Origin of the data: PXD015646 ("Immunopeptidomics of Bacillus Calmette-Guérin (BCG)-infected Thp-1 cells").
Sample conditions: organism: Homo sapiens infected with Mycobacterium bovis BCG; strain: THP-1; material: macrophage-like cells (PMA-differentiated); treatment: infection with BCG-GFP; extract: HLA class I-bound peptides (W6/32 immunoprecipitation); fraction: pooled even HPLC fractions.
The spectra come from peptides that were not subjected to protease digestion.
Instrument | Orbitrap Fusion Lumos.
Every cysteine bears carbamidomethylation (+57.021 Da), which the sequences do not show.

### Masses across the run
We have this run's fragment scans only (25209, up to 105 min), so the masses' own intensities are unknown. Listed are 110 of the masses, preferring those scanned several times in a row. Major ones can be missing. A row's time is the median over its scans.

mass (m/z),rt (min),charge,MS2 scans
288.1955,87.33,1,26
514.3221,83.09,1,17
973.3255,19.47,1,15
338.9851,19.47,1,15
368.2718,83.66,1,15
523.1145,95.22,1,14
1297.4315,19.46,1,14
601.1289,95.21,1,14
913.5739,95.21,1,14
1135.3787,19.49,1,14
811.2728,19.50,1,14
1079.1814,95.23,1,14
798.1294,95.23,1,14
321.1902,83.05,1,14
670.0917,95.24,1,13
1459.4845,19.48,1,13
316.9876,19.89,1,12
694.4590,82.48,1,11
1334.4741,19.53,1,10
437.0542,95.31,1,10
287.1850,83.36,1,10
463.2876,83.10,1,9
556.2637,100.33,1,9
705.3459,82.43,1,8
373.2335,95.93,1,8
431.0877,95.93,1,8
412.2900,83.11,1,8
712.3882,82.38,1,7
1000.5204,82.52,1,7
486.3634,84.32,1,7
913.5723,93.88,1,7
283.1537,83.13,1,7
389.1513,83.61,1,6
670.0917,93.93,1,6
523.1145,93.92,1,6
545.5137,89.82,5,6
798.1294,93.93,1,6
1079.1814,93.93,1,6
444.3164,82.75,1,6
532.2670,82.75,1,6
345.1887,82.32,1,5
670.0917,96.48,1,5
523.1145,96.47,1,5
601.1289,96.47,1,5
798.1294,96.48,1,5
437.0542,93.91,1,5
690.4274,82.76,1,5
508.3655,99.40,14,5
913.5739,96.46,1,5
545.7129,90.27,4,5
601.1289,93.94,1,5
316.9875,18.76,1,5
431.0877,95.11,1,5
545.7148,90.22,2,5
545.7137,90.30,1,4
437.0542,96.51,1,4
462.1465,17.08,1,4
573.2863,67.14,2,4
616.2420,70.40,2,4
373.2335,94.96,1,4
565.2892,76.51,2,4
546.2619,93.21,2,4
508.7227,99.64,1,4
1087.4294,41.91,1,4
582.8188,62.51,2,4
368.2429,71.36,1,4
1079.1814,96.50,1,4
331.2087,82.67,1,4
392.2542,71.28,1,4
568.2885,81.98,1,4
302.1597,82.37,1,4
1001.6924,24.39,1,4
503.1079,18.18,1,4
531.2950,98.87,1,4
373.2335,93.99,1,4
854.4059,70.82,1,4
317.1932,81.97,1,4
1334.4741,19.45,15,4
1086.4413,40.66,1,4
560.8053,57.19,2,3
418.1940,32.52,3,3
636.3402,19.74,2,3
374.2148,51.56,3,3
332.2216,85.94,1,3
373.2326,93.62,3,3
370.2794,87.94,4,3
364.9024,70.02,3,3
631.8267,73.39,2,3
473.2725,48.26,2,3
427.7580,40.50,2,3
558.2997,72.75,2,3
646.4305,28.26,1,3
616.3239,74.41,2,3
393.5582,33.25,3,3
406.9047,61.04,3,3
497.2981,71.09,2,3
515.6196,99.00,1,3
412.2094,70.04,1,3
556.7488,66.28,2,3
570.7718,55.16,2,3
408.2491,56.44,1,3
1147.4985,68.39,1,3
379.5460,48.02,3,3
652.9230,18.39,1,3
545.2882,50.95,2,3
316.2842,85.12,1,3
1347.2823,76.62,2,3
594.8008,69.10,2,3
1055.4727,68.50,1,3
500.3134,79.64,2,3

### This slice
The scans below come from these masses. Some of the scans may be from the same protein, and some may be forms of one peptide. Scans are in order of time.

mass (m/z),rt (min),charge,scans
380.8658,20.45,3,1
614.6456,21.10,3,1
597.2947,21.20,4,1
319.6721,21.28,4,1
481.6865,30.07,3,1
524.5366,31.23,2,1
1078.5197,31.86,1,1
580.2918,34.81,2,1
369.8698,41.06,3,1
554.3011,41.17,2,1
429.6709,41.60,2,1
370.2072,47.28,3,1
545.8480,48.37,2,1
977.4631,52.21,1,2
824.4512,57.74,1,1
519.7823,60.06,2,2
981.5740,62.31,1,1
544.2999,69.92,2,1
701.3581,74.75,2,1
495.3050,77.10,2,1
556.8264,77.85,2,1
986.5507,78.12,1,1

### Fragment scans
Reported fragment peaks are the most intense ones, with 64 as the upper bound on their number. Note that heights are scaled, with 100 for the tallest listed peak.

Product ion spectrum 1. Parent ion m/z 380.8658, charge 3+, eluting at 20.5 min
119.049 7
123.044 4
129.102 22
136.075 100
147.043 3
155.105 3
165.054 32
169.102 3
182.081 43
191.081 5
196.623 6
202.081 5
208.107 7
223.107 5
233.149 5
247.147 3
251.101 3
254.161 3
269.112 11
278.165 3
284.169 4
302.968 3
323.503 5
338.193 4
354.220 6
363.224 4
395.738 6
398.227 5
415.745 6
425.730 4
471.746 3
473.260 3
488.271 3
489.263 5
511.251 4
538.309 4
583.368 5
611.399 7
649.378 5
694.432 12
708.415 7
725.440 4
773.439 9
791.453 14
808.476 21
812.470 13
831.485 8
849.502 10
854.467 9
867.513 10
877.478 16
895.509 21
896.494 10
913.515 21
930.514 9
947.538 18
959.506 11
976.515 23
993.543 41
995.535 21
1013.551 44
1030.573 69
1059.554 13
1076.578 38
What each peak is: y(1) 182.081; y(2) 269.112; y(4) 511.251; y(7) 896.494; y(8) 993.543; b(8) 959.506; y(2)-H2O 251.101; y(8)-NH3 976.515; y(8)-H2O++ 488.271; b(6)-CH4SO 694.432; b(7)-CH4SO 808.476; b(7)-H2O 854.467; b(8)-CH4SO 895.509; b(8)-NH3++ 471.746; int. PRKTK 611.399; int. PRKTKN 725.440; imm(Y) 136.075
Putative peptide: M[+15.9949]PRKTKNSY, secure
Protein: PHD finger protein 14 (PHF14, O94880, Homo sapiens)

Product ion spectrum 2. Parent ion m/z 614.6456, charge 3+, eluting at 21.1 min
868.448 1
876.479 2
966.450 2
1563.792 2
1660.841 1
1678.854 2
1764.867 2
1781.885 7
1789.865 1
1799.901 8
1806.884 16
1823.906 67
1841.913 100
What each peak is: y(6) 876.479; b(8) 966.450; b(12) 1563.792; b(13) 1660.841; prec 1841.913
Putative peptide: SRGEHRQDRRERPY, uncertain
Protein: RNA-binding protein FUS (FUS, P35637, Homo sapiens), if the peptide is right

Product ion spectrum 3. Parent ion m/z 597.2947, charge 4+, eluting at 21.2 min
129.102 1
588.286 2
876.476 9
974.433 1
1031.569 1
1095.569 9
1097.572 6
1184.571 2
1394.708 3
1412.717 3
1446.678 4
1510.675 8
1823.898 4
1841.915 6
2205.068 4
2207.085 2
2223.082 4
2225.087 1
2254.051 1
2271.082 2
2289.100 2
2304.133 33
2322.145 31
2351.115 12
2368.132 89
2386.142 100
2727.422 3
What each peak is: y(6) 876.476; y(10) 1412.717; y(14) 1841.915; y(18) 2289.100; b(9) 974.433; b(13) 1510.675; b(18) 2205.068; y(10)-H2O 1394.708; y(14)-H2O 1823.898; y(18)-CH4SO 2225.087; y(18)-H2O 2271.082; b(13)-CH4SO 1446.678; prec 2386.142
Putative peptide: PGKM[+15.9949]DSRGEHRQDRRERPY, probable
Protein: RNA-binding protein FUS (FUS, P35637, Homo sapiens)

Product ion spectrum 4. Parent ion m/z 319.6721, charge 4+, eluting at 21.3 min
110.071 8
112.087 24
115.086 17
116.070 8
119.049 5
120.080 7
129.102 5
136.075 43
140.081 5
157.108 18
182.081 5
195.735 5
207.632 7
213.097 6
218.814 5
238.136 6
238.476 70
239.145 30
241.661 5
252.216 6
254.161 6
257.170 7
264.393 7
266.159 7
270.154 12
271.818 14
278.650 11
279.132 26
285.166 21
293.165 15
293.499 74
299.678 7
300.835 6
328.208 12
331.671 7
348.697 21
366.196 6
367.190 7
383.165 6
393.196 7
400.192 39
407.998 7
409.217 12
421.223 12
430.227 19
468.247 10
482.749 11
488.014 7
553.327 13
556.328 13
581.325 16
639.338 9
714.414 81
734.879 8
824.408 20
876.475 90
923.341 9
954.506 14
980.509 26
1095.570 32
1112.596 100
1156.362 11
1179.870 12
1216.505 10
What each peak is: y(1) 182.081; y(2) 279.132; y(6) 876.475; b(2) 285.166; b(3) 400.192; b(4)++ 278.650; b(5)+++ 238.136; b(6)++ 421.223; y(6)-NH3++ 430.227; b(3)-NH3 383.165; b(6)-NH3 824.408; b(7)-NH3 980.509; a(2) 257.170; imm(R-NH3) 112.087; imm(Y) 136.075
Putative peptide: RQDRRERPY, secure
Protein: RNA-binding protein FUS (FUS, P35637, Homo sapiens)

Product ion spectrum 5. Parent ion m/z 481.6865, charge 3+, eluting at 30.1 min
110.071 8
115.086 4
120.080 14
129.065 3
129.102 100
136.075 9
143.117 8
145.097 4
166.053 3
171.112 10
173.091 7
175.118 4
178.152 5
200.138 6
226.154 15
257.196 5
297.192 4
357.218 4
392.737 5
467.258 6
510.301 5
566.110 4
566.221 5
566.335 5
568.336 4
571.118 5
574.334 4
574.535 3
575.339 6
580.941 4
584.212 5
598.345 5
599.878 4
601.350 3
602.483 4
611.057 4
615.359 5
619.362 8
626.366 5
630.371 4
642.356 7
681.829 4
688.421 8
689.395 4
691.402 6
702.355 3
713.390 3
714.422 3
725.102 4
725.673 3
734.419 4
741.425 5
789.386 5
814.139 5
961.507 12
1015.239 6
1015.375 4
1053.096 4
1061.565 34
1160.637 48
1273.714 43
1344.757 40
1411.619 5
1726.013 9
What each peak is: none
Putative peptide: unassigned

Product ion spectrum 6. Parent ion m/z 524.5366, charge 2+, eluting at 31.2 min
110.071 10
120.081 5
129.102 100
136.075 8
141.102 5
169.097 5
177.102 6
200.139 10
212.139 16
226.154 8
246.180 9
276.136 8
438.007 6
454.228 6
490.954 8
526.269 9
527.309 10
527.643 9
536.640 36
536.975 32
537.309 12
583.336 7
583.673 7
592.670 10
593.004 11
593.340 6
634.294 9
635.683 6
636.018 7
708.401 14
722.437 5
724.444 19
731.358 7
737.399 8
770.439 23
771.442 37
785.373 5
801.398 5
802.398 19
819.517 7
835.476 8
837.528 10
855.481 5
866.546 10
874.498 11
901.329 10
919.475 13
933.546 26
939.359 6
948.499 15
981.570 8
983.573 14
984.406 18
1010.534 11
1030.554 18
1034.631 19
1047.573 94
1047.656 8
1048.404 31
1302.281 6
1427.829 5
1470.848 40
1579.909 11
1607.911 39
What each peak is: none
Putative peptide: no confident match

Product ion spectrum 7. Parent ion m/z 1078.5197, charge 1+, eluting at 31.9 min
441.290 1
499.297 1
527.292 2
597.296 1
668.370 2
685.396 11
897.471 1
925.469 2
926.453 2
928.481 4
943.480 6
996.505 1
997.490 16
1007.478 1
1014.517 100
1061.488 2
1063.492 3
What each peak is: b(4) 527.292; b(5)-NH3 597.296; b(8)-CH4SO 925.469; a(4) 499.297; prec-CH4SO 1014.517; prec-NH3 1061.488
Putative peptide: RLQESVM[+15.9949]EA, uncertain
Protein: Double-strand-break repair protein rad21 homolog (RAD21, O60216, Homo sapiens), if the peptide is right

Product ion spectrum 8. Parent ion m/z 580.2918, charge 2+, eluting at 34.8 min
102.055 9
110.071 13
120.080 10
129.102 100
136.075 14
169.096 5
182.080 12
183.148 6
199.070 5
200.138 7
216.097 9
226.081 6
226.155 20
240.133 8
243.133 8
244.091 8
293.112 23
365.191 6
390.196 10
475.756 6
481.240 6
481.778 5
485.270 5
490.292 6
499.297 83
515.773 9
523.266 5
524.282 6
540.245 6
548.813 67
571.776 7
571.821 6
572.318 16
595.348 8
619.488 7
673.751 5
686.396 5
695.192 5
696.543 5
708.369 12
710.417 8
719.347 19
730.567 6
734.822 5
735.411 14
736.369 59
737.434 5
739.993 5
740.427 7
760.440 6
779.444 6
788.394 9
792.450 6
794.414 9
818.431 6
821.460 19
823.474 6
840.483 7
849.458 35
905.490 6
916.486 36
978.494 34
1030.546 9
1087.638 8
What each peak is: y(1) 182.080; y(6) 788.394; y(7) 916.486; y(8)++ 523.266; b(2) 244.091; b(4) 485.270; b(6) 736.369; b(7) 849.458; b(8) 978.494; y(2)-H2O 293.112; b(2)-H2O 226.081; b(6)-NH3 719.347; b(8)-NH3++ 481.240; a(2) 216.097; a(7) 821.460; prec-NH3++ 571.776; int. INH 365.191; imm(E) 102.055; imm(H) 110.071; imm(Y) 136.075
Putative peptide: NEKINHLEY, secure
Protein: Double-strand-break repair protein rad21 homolog (RAD21, O60216, Homo sapiens)

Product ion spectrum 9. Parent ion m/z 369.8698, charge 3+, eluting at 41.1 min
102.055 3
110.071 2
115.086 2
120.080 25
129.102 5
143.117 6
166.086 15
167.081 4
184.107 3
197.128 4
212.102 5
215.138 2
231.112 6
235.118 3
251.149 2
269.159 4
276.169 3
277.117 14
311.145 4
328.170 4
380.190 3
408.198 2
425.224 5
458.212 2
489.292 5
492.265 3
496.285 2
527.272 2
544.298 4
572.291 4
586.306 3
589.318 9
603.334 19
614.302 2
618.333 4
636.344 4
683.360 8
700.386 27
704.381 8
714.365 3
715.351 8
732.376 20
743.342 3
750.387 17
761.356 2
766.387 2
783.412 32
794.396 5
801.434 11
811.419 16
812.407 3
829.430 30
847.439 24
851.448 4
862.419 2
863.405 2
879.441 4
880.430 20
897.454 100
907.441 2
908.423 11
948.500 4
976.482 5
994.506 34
What each peak is: y(1) 166.086; y(6) 783.412; y(7) 897.454; y(8) 994.506; y(2)-H2O 277.117; y(6)-NH3 766.387; y(7)-H2O 879.441; y(7)-NH3 880.430; y(8)-H2O 976.482; int. PN-CO 184.107; int. PN 212.102; int. FK 276.169; int. NGR 328.170; int. PNGR 425.224; int. GRFK 489.292; int. PNGRF 572.291; int. PNGRFK 700.386; imm(E) 102.055; imm(F) 120.080
Putative peptide: LPNGRFKEF, secure
Protein: Glycerol-3-phosphate acyltransferase 4 (GPAT4, Q86UL3, Homo sapiens)

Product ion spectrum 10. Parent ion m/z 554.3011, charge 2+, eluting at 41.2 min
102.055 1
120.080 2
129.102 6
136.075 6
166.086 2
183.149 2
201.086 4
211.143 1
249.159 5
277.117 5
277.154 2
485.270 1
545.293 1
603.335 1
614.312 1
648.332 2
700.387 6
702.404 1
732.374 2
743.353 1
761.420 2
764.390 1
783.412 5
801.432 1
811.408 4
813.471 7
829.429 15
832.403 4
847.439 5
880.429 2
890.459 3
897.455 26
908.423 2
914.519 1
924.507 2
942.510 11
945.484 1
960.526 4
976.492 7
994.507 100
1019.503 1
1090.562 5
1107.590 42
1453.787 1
The same neutral mass as scan 9, at another charge and at about the same time. The peaks in common include that scan's y(1), y(6), y(7) and y(8).
What each peak is: y(1) 166.086; y(6) 783.412; y(7) 897.455; y(8) 994.507; b(2) 211.143; b(7) 813.471; b(8) 942.510; y(2)-H2O 277.117; y(7)-NH3 880.429; y(8)-H2O 976.492; b(8)-H2O 924.507; a(2) 183.149; a(8) 914.519; prec-H2O++ 545.293; prec 1107.590; int. PNGRFK 700.387; imm(E) 102.055; imm(F) 120.080
Putative peptide: LPNGRFKEF, secure
Protein: Glycerol-3-phosphate acyltransferase 4 (GPAT4, Q86UL3, Homo sapiens)

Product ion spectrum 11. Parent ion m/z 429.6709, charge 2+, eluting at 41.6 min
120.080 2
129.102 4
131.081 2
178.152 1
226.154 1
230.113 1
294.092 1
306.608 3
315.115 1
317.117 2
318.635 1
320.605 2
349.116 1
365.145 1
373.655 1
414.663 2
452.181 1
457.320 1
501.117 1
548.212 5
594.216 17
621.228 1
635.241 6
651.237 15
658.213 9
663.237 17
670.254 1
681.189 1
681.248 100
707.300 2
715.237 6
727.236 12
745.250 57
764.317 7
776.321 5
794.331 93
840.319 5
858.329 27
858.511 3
What each peak is: none
Putative peptide: no peptide assigned

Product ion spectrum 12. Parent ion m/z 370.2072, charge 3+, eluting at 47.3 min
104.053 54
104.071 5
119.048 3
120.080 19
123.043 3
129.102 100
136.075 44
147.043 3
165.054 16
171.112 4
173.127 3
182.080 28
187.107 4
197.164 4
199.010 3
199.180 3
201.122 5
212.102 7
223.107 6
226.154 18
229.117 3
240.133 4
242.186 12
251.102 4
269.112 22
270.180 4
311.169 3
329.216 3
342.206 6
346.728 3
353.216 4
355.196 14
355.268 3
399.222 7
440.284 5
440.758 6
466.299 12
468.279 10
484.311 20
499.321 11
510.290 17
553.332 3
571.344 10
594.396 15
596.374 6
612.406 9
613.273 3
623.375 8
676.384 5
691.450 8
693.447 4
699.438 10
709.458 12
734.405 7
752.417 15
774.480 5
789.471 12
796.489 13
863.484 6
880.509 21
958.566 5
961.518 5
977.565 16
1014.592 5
What each peak is: y(1) 182.080; y(2) 269.112; y(4) 510.290; y(5) 623.375; y(6) 752.417; y(7) 880.509; y(7)++ 440.758; y(8) 977.565; y(2)-H2O 251.102; y(6)-H2O 734.405; y(7)-NH3 863.484; int. KLS 329.216; int. PKE 355.196; int. LKL 355.268; int. PKEL 468.279; int. ELKL 484.311; int. KELK 499.321; int. PKELK 596.374; int. PKELKL 709.458; imm(M) 104.053; imm(Y) 136.075
Putative peptide: MPKELKLSY, secure
Protein: Caspase recruitment domain-containing protein 8 (CARD8, Q9Y2G2, Homo sapiens)

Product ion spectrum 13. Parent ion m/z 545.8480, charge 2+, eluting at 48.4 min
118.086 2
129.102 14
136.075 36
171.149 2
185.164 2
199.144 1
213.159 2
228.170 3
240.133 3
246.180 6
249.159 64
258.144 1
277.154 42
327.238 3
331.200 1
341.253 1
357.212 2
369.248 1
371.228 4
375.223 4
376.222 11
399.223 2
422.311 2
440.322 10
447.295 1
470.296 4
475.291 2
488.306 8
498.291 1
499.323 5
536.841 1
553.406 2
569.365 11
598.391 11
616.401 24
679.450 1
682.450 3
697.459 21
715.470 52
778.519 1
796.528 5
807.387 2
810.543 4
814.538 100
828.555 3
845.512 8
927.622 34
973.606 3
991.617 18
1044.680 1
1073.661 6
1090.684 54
What each peak is: y(1) 118.086; y(2) 246.180; y(3) 375.223; y(4) 488.306; y(5) 616.401; y(6) 715.470; y(7) 814.538; y(8) 927.622; b(2) 277.154; b(3) 376.222; b(4) 475.291; b(7) 845.512; b(8) 973.606; y(2)-H2O 228.170; y(3)-H2O 357.212; y(4)-H2O 470.296; y(5)-H2O 598.391; y(6)-H2O 697.459; y(7)-H2O 796.528; a(2) 249.159; a(4) 447.295; prec-H2O++ 536.841; prec 1090.684; int. VV-CO 171.149; int. LV-CO 185.164; int. VV 199.144; int. LV 213.159; int. EK-H2O 240.133; int. EK 258.144; int. VVK 327.238; int. VKI 341.253; int. KIE 371.228; int. LVVK 440.322; int. KIEK 499.323; imm(Y) 136.075
Putative peptide: YLVVKIEKV, secure
Protein: Dedicator of cytokinesis protein 8 (DOCK8, Q8NF50, Homo sapiens)

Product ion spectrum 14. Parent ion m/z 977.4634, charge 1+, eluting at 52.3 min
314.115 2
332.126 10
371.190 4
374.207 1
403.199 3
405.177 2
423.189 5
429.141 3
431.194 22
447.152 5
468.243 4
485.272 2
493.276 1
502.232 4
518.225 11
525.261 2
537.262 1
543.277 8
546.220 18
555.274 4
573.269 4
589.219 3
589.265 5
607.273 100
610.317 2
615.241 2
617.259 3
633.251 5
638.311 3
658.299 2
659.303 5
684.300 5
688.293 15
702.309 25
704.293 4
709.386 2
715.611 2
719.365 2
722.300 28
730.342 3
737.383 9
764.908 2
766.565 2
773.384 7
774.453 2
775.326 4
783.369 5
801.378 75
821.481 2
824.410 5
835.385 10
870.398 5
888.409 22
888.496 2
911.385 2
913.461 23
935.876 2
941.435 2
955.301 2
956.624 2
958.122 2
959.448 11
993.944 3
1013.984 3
What each peak is: y(4) 423.189; y(6) 607.273; y(7) 722.300; y(8) 835.385; b(4) 371.190; b(5) 468.243; b(6) 555.274; b(7) 702.309; b(8) 801.378; b(9) 888.409; y(4)-H2O 405.177; y(6)-CH4SO 543.277; y(6)-H2O 589.265; y(7)-CH4SO 658.299; y(7)-H2O 704.293; b(6)-H2O 537.262; b(7)-CH4SO 638.311; b(7)-H2O 684.300; b(8)-CH4SO 737.383; b(8)-H2O 783.369; b(9)-CH4SO 824.410; b(9)-H2O 870.398; a(8) 773.384; prec-CH4SO 913.461; prec-H2O 959.448; int. PSM[+15.9949]-H2O 314.115; int. PSM[+15.9949] 332.126; int. PSM[+15.9949]V 431.194; int. DPSM[+15.9949] 447.152; int. PSM[+15.9949]VS 518.225
Putative peptide: AAIDPSM[+15.9949]VSA, secure
Protein: Maspardin (SPG21, Q9NZD8, Homo sapiens)

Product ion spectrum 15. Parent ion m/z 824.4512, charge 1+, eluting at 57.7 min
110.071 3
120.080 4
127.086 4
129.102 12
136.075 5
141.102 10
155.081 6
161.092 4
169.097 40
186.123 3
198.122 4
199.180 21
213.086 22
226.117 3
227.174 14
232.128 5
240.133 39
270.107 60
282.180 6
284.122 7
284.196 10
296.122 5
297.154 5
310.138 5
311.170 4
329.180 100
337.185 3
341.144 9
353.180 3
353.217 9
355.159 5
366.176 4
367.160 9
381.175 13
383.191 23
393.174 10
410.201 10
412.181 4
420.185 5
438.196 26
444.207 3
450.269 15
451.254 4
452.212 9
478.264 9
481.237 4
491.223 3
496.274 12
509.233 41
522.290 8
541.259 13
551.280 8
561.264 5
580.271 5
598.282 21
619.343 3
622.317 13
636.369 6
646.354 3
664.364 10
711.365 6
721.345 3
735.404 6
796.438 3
What each peak is: y(2) 161.092; y(3) 232.128; y(4) 329.180; y(5) 444.207; y(6) 541.259; y(7) 598.282; y(8) 711.365; b(2) 227.174; b(3) 284.196; b(5) 496.274; b(7) 664.364; b(8) 735.404; y(4)-H2O 311.170; y(7)-H2O 580.271; b(5)-H2O 478.264; b(7)-H2O 646.354; a(2) 199.180; a(7) 636.369; int. PAA 240.133; int. GPD 270.107; int. DPA 284.122; int. PDP 310.138; int. DPAA 355.159; int. GPDP 367.160; int. PDPA 381.175; int. LGPD 383.191; int. PDPAA 452.212
Putative peptide: LLGPDPAAA, secure
Protein: Class E basic helix-loop-helix protein 41 (BHLHE41, Q9C0J9, Homo sapiens)

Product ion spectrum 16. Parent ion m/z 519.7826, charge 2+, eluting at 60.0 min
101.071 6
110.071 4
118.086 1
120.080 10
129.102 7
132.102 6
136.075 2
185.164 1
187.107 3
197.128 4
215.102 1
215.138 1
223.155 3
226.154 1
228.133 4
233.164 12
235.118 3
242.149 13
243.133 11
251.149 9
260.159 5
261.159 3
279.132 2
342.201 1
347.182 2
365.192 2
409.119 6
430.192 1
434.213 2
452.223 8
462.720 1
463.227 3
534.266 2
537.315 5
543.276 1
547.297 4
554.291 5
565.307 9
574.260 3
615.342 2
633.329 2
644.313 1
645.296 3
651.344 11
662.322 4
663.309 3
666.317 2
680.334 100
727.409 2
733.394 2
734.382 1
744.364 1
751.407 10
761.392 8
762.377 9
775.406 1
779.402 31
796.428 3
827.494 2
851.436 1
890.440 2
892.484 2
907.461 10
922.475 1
What each peak is: y(1) 132.102; y(2) 260.159; b(2) 251.149; b(3) 365.192; b(4) 452.223; b(5) 565.307; b(6) 680.334; b(7) 779.402; b(8) 907.461; y(2)-H2O 242.149; y(2)-NH3 243.133; y(3)-NH3 342.201; b(3)-H2O 347.182; b(4)-H2O 434.213; b(5)-H2O 547.297; b(6)-H2O 662.322; b(6)-NH3 663.309; b(7)-H2O 761.392; b(7)-NH3 762.377; b(8)-NH3 890.440; a(2) 223.155; a(5) 537.315; a(7) 751.407; int. DV-CO 187.107; int. DV 215.102; int. LN 228.133; int. NSLD 430.192; imm(Q) 101.071; imm(H) 110.071
Putative peptide: HLNSLDVQL, secure
Protein: Dedicator of cytokinesis protein 8 (DOCK8, Q8NF50, Homo sapiens)

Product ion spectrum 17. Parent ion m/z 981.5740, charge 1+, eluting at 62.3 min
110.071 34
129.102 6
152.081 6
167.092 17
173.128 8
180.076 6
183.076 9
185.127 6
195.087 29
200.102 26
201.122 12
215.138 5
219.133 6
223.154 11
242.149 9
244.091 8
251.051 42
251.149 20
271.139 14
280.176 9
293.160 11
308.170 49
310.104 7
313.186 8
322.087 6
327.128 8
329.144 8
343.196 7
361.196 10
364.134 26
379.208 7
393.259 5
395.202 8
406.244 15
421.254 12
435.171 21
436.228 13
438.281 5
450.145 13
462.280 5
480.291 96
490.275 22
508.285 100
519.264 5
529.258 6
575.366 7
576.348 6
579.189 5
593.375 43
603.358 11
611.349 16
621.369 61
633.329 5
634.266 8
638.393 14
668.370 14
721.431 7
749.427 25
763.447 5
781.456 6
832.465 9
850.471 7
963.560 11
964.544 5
What each peak is: y(5) 611.349; y(6) 668.370; y(7) 781.456; b(2) 201.122; b(5) 508.285; b(6) 621.369; b(7) 749.427; b(8) 850.471; y(2)-H2O 215.138; y(3)-H2O 343.196; y(7)-H2O 763.447; b(5)-H2O 490.275; b(6)-H2O 603.358; b(8)-H2O 832.465; a(2) 173.128; a(5) 480.291; a(6) 593.375; a(7) 721.431; prec-H2O 963.560; prec-NH3 964.544; int. IGH 308.170; int. HLQ 379.208; int. LIGH 421.254; int. GHLQ 436.228; imm(H) 110.071
Putative peptide: SLIGHLQTL, secure
Protein: Dual specificity protein phosphatase 5 (DUSP5, Q16690, Homo sapiens)

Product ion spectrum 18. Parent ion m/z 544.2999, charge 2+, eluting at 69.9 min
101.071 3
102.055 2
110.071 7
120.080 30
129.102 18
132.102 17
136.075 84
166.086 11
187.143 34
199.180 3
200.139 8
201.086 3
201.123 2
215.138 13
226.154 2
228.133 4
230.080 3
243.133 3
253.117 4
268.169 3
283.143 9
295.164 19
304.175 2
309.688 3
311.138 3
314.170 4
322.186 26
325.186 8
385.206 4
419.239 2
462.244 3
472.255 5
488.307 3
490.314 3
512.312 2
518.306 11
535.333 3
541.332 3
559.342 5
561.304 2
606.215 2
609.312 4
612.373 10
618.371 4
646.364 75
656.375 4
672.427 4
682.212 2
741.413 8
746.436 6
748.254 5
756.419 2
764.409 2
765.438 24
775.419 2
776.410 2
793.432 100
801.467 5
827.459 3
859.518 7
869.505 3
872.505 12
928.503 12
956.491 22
What each peak is: y(1) 132.102; y(2) 295.164; b(3) 322.186; b(4) 419.239; b(5) 518.306; b(6) 646.364; b(7) 793.432; b(8) 956.491; b(3)-H2O 304.175; b(7)-H2O 775.419; b(7)-NH3 776.410; a(5) 490.314; a(6) 618.371; a(7) 765.438; a(8) 928.503; int. VQ-CO 200.139; int. VQ 228.133; int. FY-CO 283.143; int. FY 311.138; int. PVQ 325.186; int. HPVQ 462.244; int. PVQF 472.255; imm(Q) 101.071; imm(H) 110.071; imm(F) 120.080; imm(Y) 136.075
Putative peptide: ALHPVQFYL, secure
Protein: tRNA methyltransferase 10 homolog A (TRMT10A, Q8TBZ6, Homo sapiens)

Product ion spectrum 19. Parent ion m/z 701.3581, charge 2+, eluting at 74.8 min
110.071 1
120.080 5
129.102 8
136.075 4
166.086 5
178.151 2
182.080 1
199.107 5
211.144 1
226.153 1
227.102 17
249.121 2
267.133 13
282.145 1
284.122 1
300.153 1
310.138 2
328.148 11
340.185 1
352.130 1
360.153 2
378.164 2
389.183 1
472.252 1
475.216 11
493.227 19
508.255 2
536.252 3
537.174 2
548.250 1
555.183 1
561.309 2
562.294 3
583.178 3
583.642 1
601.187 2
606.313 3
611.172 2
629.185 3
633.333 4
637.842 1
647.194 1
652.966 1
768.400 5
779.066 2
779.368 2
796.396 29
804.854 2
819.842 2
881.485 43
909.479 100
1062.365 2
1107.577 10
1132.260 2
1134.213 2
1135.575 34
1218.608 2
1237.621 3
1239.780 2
What each peak is: y(1) 166.086; y(2) 267.133; y(4) 493.227; y(5) 606.313; b(4) 562.294; b(5) 633.333; b(6) 796.396; b(7) 909.479; b(9) 1135.575; y(2)-H2O 249.121; y(3)-H2O 378.164; y(4)-H2O 475.216; b(6)-NH3 779.368; b(10)-H2O 1218.608; a(6) 768.400; a(7) 881.485; a(9) 1107.577; int. PE-CO 199.107; int. LP 211.144; int. PE 227.102; int. PET-H2O 310.138; int. PET 328.148; int. LPE 340.185; imm(F) 120.080; imm(Y) 136.075
Putative peptide: RLYEAYLPETF, secure
Protein: Stromal membrane-associated protein 2 (SMAP2, Q8WU79, Homo sapiens)

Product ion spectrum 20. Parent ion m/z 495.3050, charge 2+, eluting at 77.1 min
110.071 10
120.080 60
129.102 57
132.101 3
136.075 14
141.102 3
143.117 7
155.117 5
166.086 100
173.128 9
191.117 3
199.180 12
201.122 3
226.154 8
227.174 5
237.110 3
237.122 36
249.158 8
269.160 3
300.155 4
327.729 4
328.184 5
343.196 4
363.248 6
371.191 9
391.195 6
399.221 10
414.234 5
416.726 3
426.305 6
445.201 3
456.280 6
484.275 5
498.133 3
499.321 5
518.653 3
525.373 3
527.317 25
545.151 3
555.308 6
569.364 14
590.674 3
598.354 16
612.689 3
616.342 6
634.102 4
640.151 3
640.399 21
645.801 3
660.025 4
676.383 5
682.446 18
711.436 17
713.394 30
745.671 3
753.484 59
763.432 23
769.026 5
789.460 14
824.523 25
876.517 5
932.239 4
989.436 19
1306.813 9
What each peak is: y(1) 166.086; y(2) 237.122; y(7) 763.432; y(8) 876.517; b(2) 227.174; b(5) 569.364; b(6) 682.446; b(7) 753.484; b(8) 824.523; a(2) 199.180; int. DLA 300.155; int. VDL 328.184; int. KVD 343.196; int. DLAA 371.191; int. VDLA 399.221; int. LKVD 456.280; imm(F) 120.080
Putative peptide: LLKVDLAAF, secure
Protein: mRNA export factor GLE1 (GLE1, Q53GS7, Homo sapiens)

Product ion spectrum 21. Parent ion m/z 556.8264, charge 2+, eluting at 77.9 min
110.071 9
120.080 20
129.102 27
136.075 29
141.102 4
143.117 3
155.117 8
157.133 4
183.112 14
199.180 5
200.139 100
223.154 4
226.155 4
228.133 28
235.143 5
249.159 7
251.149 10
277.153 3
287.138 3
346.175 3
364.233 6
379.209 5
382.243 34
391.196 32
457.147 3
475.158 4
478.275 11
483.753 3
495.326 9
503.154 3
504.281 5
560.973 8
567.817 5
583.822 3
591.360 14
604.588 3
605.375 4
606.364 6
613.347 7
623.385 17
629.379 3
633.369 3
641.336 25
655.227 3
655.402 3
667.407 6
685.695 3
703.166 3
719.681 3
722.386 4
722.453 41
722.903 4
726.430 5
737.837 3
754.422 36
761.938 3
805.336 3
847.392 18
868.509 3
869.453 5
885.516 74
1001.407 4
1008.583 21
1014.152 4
What each peak is: y(3) 382.243; y(4) 495.326; y(5) 623.385; y(6) 722.453; y(7) 885.516; b(2) 228.133; b(3) 391.196; y(3)-H2O 364.233; y(5)-NH3 606.364; a(2) 200.139; int. IH-CO 223.154; int. LY-CO 249.159; int. IH 251.149; int. LY 277.153; int. QIH 379.209; int. VQIH 478.275; int. LYVQ 504.281; imm(H) 110.071; imm(Y) 136.075
Putative peptide: NLYVQIHLL, secure
Protein: Maspardin (SPG21, Q9NZD8, Homo sapiens)

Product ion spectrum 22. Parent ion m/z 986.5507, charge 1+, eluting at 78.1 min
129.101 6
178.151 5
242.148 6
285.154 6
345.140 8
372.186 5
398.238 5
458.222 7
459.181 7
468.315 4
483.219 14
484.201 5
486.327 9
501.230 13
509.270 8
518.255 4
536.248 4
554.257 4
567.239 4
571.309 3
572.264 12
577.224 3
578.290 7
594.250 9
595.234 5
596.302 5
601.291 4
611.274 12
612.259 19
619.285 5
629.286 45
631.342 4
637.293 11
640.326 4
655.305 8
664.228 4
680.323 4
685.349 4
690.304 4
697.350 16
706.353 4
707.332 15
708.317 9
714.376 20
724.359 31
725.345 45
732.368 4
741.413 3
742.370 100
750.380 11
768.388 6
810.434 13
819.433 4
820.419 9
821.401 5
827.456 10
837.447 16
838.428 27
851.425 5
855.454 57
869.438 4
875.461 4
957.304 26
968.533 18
What each peak is: y(4) 486.327; b(4) 372.186; b(5) 501.230; b(6) 629.286; b(7) 742.370; b(8) 855.454; y(4)-H2O 468.315; b(5)-H2O 483.219; b(5)-NH3 484.201; b(6)-H2O 611.274; b(6)-NH3 612.259; b(7)-H2O 724.359; b(7)-NH3 725.345; b(8)-H2O 837.447; b(8)-NH3 838.428; a(6) 601.291; a(7) 714.376; a(8) 827.456; prec-H2O 968.533; int. QL 242.148; int. GNL 285.154
Putative peptide: SGNLEQLLL, uncertain or GLNSEQILL, outside chance

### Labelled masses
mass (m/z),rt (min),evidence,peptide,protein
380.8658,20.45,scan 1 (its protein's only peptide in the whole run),M[+15.9949]PRKTKNSY,PHF14 (rests on one peptide)
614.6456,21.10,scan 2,SRGEHRQDRRERPY (uncertain),"FUS, if the peptide is right"
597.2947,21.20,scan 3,PGKM[+15.9949]DSRGEHRQDRRERPY,FUS
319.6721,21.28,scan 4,RQDRRERPY,FUS
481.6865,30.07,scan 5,unassigned,-
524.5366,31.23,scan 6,unassigned,-
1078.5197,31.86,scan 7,RLQESVM[+15.9949]EA (uncertain),"RAD21, if the peptide is right"
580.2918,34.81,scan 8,NEKINHLEY,RAD21
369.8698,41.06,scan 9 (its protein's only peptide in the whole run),LPNGRFKEF,GPAT4 (rests on one peptide)
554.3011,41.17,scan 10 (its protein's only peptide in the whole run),LPNGRFKEF,GPAT4 (rests on one peptide)
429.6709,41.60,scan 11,unassigned,-
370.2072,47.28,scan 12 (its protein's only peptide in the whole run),MPKELKLSY,CARD8 (rests on one peptide)
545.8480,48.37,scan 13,YLVVKIEKV,DOCK8
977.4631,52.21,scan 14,AAIDPSM[+15.9949]VSA,SPG21
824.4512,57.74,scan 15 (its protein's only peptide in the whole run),LLGPDPAAA,BHLHE41 (rests on one peptide)
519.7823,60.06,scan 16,HLNSLDVQL,DOCK8
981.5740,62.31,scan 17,SLIGHLQTL,DUSP5
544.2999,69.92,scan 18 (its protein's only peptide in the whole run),ALHPVQFYL,TRMT10A (rests on one peptide)
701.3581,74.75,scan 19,RLYEAYLPETF,SMAP2
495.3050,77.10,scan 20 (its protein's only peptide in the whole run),LLKVDLAAF,GLE1 (rests on one peptide)
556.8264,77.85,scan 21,NLYVQIHLL,SPG21
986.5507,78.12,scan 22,SGNLEQLLL (uncertain),-

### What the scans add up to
- Scans 3 and 4: 2 peptides of RNA-binding protein FUS (FUS, P35637, Homo sapiens). These scans cover residues 508-526 of its 526 residues. Scan 2 may belong here too.
- Scans 13 and 16: 2 peptides of Dedicator of cytokinesis protein 8 (DOCK8, Q8NF50, Homo sapiens). These scans cover residues 71-79 and 344-352 of its 2099 residues.
- Scans 14 and 21: 2 peptides of Maspardin (SPG21, Q9NZD8, Homo sapiens). These scans cover residues 266-274 and 282-291 of its 308 residues.